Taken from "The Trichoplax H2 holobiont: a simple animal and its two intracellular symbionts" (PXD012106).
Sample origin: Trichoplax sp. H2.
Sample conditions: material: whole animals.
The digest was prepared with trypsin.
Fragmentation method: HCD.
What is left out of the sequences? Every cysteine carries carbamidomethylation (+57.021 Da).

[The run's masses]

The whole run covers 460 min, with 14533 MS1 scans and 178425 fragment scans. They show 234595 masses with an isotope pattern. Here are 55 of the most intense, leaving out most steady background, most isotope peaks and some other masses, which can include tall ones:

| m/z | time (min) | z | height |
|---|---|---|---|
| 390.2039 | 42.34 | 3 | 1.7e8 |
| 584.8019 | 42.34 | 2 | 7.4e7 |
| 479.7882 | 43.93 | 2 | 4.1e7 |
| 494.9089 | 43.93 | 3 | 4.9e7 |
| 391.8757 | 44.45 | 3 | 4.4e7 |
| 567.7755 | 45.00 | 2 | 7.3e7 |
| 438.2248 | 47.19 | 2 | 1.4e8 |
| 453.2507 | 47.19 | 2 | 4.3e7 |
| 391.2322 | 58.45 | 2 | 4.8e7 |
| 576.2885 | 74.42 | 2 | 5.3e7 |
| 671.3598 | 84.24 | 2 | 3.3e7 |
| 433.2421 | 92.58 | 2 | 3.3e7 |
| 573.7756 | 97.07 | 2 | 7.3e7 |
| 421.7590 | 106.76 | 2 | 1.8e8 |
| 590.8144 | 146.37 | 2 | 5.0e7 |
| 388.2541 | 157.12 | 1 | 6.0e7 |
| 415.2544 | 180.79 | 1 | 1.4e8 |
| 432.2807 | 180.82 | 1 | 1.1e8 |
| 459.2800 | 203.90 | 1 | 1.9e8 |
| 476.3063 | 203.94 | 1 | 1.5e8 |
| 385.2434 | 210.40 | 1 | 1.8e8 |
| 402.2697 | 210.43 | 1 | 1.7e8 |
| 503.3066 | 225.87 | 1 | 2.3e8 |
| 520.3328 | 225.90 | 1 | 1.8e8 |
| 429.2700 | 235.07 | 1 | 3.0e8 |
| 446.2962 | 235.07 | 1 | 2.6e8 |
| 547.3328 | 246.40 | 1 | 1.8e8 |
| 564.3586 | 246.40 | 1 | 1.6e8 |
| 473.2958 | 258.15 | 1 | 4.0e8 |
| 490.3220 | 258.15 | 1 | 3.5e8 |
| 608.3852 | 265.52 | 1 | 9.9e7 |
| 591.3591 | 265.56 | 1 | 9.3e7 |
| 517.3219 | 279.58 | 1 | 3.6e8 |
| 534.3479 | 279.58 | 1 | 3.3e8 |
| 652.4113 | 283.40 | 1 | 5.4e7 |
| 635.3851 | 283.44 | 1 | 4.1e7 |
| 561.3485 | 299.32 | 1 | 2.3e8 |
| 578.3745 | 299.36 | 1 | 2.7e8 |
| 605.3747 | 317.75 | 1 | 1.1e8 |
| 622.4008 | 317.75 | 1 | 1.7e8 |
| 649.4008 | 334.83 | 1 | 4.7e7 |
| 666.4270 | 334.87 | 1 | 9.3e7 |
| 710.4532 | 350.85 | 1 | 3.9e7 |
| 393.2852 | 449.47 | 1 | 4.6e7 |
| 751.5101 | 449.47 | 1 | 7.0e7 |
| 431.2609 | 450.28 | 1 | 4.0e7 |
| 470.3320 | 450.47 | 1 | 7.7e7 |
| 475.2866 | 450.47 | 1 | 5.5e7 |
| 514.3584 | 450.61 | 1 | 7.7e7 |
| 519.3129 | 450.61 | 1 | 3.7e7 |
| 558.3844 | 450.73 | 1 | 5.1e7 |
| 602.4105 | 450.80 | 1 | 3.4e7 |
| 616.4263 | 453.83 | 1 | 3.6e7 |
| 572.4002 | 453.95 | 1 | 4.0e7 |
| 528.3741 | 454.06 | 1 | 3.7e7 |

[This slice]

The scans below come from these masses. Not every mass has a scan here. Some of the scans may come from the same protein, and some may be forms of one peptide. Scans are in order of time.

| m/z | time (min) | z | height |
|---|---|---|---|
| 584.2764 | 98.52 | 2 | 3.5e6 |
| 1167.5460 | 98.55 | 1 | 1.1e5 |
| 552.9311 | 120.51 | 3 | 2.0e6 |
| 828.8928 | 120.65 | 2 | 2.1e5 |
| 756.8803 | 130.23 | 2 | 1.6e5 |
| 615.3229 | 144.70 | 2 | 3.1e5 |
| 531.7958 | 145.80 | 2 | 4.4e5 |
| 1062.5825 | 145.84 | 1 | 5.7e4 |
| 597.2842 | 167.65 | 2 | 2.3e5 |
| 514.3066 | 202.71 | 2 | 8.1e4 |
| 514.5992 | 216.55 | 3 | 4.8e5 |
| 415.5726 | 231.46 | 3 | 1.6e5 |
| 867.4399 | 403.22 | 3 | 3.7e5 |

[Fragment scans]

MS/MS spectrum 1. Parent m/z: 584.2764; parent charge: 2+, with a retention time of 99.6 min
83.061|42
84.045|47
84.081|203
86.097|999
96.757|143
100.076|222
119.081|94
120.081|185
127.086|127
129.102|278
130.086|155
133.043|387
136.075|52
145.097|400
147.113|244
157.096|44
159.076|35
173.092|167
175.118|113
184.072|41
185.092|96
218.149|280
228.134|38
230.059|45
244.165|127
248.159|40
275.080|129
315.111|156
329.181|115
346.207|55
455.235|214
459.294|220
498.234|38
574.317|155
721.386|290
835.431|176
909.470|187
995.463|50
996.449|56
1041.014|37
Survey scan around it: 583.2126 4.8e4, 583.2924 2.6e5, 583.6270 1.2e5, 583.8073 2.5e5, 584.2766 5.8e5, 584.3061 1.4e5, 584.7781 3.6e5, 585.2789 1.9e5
Rank 1: ATCNFDLQAK, 0.99
Fragment annotation: imm Q-NH3 at 84.05, imm K-NH3 at 84.08, imm L/I at 86.10, imm F at 120.08, y1-H2O at 129.10, y1-NH3 at 130.09, imm C(cam) at 133.04, a2 at 145.10, y1 at 147.11, b2 at 173.09, y2 at 218.15, internal-CN at 275.08, b3-H2O at 315.11, y3-NH3 at 329.18, y3 at 346.21, y4 at 459.29, y8++ at 498.23, y5 at 574.32, y6 at 721.39, y7 at 835.43, y8 at 995.46

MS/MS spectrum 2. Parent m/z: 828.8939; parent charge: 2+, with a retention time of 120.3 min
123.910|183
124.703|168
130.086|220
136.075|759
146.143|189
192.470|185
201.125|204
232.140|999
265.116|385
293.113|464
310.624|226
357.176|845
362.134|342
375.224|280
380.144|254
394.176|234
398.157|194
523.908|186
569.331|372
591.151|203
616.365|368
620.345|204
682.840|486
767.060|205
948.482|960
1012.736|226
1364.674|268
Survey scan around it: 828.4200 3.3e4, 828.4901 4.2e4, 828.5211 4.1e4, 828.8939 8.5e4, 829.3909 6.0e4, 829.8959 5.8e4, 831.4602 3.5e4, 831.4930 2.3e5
Rank 1: YESLTDPSKLESCK, 0.90
Fragment annotation: y1-NH3 at 130.09, imm Y at 136.08, internal-SL at 201.13, a2 at 265.12, b2 at 293.11, b3-H2O at 362.13, b3 at 380.14, y3 at 394.18, y12++ at 682.84, y8 at 948.48, y12 at 1364.67

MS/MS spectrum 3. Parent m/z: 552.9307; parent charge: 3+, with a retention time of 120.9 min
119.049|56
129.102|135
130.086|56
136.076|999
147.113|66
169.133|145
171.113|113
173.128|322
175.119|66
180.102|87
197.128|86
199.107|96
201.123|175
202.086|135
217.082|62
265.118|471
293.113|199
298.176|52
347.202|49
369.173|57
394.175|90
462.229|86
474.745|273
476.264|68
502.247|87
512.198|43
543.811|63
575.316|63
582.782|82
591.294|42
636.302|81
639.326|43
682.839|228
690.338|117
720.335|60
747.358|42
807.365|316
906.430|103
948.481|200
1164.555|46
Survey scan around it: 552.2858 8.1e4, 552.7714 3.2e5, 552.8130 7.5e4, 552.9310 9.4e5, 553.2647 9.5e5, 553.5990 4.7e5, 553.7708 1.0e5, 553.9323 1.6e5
Same neutral mass as scan 2, in a different charge state. Recurring here: scan 2's b2, y3, y8 and y12++.
Rank 1: YESLTDPSKLESCK, 0.99
Fragment annotation: y1-H2O at 129.10, y1-NH3 at 130.09, imm Y at 136.08, y1 at 147.11, internal-SL-CO at 173.13, internal-SL at 201.12, internal-ES at 217.08, a2 at 265.12, b2 at 293.11, y3 at 394.18, y8++ at 474.75, y10++ at 582.78, y5 at 636.30, y11++ at 639.33, y12++ at 682.84, y13++ at 747.36, y8 at 948.48, y10 at 1164.56
Looks chimeric with: TPVSEDMLGR (2+), giving y1 at 175.12, b2 at 199.11, b3 at 298.18, y4 at 476.26, y5 at 591.29, y6 at 720.34, y7 at 807.37, y8 at 906.43

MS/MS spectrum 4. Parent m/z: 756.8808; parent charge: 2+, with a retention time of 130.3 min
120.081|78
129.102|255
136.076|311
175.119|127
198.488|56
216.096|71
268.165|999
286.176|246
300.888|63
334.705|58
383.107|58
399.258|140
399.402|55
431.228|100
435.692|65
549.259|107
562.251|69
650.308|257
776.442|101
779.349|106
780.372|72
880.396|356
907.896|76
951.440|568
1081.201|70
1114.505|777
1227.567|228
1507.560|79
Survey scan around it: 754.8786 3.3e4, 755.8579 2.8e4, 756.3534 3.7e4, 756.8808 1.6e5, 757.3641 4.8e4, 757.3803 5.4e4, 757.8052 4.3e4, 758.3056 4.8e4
Rank 1: ATILYATETGTSER, 0.99
Fragment annotation: imm Y at 136.08, y1 at 175.12, b3-H2O at 268.17, b3 at 286.18, b4 at 399.26, y5 at 549.26, y6 at 650.31, y7 at 779.35, y8 at 880.40, y9 at 951.44, y10 at 1114.51, y11 at 1227.57

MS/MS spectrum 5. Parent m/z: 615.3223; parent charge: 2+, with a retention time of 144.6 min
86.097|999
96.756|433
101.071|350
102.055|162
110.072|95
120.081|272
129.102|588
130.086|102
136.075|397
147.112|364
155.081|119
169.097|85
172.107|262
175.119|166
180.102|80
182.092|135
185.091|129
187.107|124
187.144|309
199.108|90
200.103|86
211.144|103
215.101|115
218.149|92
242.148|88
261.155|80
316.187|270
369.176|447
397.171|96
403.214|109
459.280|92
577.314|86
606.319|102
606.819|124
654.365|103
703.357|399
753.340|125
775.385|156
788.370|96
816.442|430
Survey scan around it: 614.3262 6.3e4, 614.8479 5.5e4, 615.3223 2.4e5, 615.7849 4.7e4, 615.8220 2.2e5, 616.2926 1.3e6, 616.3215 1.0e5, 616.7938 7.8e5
Rank 1: QADVIDEIQAK, 0.85
Fragment annotation: imm L/I at 86.10, a1 at 101.07, imm E at 102.06, y1-H2O at 129.10, y1-NH3 at 130.09, y1 at 147.11, a2 at 172.11, b2-H2O at 182.09, internal-DV-CO at 187.11, b2 at 200.10, internal-DV at 215.10, y2 at 218.15, internal-IQ at 242.15, b4-NH3 at 397.17, prec-H2O++ at 606.32, prec-H2O++ 13C at 606.82, y6 at 703.36, b7-H2O at 753.34, y7 at 816.44

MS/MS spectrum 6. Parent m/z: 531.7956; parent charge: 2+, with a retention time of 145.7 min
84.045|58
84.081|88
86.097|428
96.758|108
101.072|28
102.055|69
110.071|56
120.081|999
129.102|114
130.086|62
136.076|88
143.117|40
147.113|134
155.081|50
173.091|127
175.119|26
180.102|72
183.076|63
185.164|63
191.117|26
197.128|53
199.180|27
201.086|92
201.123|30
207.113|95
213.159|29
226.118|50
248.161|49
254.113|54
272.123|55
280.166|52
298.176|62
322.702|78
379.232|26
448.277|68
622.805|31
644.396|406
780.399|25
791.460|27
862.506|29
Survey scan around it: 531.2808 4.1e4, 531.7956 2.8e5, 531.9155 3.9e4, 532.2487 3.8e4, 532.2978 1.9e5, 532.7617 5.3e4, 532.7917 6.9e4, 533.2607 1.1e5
Rank 1: EAAFPVTVTK, 0.99
Fragment annotation: imm E-H2O at 84.05, imm K-NH3 at 84.08, a1 at 102.06, imm F at 120.08, y1-H2O at 129.10, y1-NH3 at 130.09, y1 at 147.11, a2 at 173.09, b2-H2O at 183.08, internal-PV at 197.13, b2 at 201.09, internal-VT at 201.12, y2 at 248.16, b3-H2O at 254.11, b3 at 272.12, internal-PVT-H2O at 280.17, internal-PVT at 298.18, y6++ at 322.70, y4 at 448.28, y6 at 644.40, y7 at 791.46, y8 at 862.51

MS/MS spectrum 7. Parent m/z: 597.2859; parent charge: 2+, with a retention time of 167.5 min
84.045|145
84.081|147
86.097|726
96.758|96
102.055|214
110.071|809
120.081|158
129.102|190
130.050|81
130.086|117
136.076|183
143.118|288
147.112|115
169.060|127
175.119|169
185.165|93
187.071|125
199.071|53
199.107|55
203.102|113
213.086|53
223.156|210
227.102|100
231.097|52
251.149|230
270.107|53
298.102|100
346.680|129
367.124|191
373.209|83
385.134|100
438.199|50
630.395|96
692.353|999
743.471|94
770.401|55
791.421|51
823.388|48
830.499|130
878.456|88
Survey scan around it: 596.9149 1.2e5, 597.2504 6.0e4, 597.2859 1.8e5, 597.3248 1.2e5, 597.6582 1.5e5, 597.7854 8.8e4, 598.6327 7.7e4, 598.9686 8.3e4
Rank 1: EGESVPCFIR, 0.99
Fragment annotation: imm E-H2O at 84.05, imm L/I at 86.10, a1 at 102.06, imm F at 120.08, b2-H2O at 169.06, y1 at 175.12, b2 at 187.07, b3-H2O at 298.10, y5++ at 346.68, b4-H2O at 385.13, y5 at 692.35, y6 at 791.42, y7 at 878.46

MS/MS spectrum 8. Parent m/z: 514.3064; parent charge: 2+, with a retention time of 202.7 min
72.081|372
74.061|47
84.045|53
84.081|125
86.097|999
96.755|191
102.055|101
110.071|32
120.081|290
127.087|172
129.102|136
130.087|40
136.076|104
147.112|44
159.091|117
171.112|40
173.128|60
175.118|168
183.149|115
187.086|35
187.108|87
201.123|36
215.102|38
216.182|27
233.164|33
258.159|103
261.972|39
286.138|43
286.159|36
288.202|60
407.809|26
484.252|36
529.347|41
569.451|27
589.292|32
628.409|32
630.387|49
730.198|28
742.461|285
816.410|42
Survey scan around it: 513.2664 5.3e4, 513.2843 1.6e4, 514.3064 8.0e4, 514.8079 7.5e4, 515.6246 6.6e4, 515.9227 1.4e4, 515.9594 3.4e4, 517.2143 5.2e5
Rank 1: VWNVQLIR, 0.75
Fragment annotation: imm V at 72.08, imm Q-NH3 at 84.05, imm L/I at 86.10, imm W at 159.09, y1 at 175.12, a2 at 258.16, b2 at 286.16, y2 at 288.20, y4 at 529.35, y5 at 628.41, y6 at 742.46

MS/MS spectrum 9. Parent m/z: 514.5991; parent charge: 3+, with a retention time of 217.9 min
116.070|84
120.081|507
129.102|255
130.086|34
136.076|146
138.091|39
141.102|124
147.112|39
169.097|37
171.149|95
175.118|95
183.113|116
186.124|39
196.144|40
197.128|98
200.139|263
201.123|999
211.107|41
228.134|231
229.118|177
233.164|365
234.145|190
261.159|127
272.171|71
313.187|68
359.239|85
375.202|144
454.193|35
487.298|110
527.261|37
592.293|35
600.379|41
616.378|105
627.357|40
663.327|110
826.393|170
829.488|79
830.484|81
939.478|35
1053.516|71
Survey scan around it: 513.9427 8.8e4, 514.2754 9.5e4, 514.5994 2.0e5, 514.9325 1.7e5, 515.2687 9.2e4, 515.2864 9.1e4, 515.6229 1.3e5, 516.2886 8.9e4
Rank 1: DLFINIYADKDSK, 0.99
Fragment annotation: imm F at 120.08, y1-H2O at 129.10, y1-NH3 at 130.09, imm Y at 136.08, y1 at 147.11, internal-IN-CO at 200.14, a2 at 201.12, b2-H2O at 211.11, internal-IN at 228.13, b2 at 229.12, internal-LF-CO at 233.16, y2 at 234.15, internal-LF at 261.16, internal-FIN at 375.20, y9++ at 527.26, y5 at 592.29, y6 at 663.33, y7 at 826.39, y8 at 939.48, y9 at 1053.52

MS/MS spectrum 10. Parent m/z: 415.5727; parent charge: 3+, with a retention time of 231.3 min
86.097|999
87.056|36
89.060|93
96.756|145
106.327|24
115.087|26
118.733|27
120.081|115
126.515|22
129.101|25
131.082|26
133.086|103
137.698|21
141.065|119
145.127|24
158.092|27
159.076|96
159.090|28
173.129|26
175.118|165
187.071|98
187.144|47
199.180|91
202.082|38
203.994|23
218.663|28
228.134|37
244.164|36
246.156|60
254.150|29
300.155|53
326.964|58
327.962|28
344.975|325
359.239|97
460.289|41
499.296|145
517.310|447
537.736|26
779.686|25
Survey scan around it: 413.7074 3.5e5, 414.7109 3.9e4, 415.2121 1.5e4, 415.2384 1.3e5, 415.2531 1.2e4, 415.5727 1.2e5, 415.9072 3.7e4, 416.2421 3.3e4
Rank 1: ADLINSLGTIAR via the M+1 peak, 0.99
Fragment annotation: imm L/I at 86.10, imm N at 87.06, y1-NH3 at 158.09, a2 at 159.08, y1 at 175.12, b2 at 187.07, internal-NS at 202.08, internal-IN at 228.13, y2 at 246.16, b3 at 300.16, y3 at 359.24, y4 at 460.29, y5-H2O at 499.30, y5 at 517.31

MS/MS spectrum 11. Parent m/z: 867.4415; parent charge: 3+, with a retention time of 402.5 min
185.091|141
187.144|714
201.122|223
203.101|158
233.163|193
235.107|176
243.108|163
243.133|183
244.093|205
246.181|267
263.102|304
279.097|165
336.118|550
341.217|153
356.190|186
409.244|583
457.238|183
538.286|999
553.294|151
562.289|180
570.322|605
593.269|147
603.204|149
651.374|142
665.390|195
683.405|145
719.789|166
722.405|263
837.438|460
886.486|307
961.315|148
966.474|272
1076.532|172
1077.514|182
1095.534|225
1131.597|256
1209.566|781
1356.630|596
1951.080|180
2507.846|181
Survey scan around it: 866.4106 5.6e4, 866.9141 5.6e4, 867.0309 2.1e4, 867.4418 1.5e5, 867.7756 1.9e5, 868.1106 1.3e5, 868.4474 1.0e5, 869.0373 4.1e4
Rank 1: TIQNLLIDYGLFDQEDAIEYVK, 0.99
Fragment annotation: a2 at 187.14, internal-FD-CO at 235.11, internal-QN at 243.11, internal-IE at 243.13, internal-DQ at 244.09, y2 at 246.18, internal-FD at 263.10, internal-DY at 279.10, internal-DYG at 336.12, internal-NLL at 341.22, internal-IQN at 356.19, y3 at 409.24, b4 at 457.24, y4 at 538.29, b5-NH3 at 553.29, b5 at 570.32, y5 at 651.37, b6-H2O at 665.39, b6 at 683.41, y6 at 722.41, y7 at 837.44, y8 at 966.47, y9-H2O at 1076.53, y9-NH3 at 1077.51, b10 at 1131.60, y10 at 1209.57, y11 at 1356.63

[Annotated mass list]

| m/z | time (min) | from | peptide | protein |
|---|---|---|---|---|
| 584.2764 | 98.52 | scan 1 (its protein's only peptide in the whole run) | ATCNFDLQAK | Fibrinogen C-terminal domain-containing protein (B3S6P2) (rests on one peptide) |
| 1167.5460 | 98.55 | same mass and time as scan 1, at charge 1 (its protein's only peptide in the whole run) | ATCNFDLQAK | Fibrinogen C-terminal domain-containing protein (B3S6P2) (rests on one peptide) |
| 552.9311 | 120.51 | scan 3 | YESLTDPSKLESCK | Hsp90 (B3S0J1) |
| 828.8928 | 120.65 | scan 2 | YESLTDPSKLESCK | Hsp90 (B3S0J1) |
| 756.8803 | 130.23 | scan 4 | ATILYATETGTSER | Nitric oxide synthase (B3RI11) |
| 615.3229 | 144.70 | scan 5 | QADVIDEIQAK | Nitric oxide synthase (B3RI11) |
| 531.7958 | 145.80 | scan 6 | EAAFPVTVTK | Nitric oxide synthase (B3RI11) |
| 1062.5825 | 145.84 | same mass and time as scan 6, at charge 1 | EAAFPVTVTK | Nitric oxide synthase (B3RI11) |
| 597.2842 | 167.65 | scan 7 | EGESVPCFIR | Nitric oxide synthase (B3RI11) |
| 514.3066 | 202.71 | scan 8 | VWNVQLIR (uncertain) | Nitric oxide synthase (B3RI11), if the peptide is right |
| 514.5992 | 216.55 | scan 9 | DLFINIYADKDSK | Hsp90 (B3S0J1) |
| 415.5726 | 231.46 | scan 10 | ADLINSLGTIAR via the M+1 peak | Hsp90 (B3S0J1) |
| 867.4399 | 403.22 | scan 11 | TIQNLLIDYGLFDQEDAIEYVK | Nitric oxide synthase (B3RI11) |

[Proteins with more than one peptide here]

- Scans 2, 3, 9 and 10: 3 peptides of Hsp90 (TRIADDRAFT_57068, B3S0J1, Trichoplax adhaerens). These scans cover residues 56-82 and 96-107 of its 722 residues.
- Scans 4, 5, 6, 7 and 11: 5 peptides of Nitric oxide synthase (TRIADDRAFT_19964, B3RI11, Trichoplax adhaerens). These scans cover residues 109-119, 474-487, 922-931, 972-981 and 1071-1092 of its 1124 residues. Scan 8 may belong here too.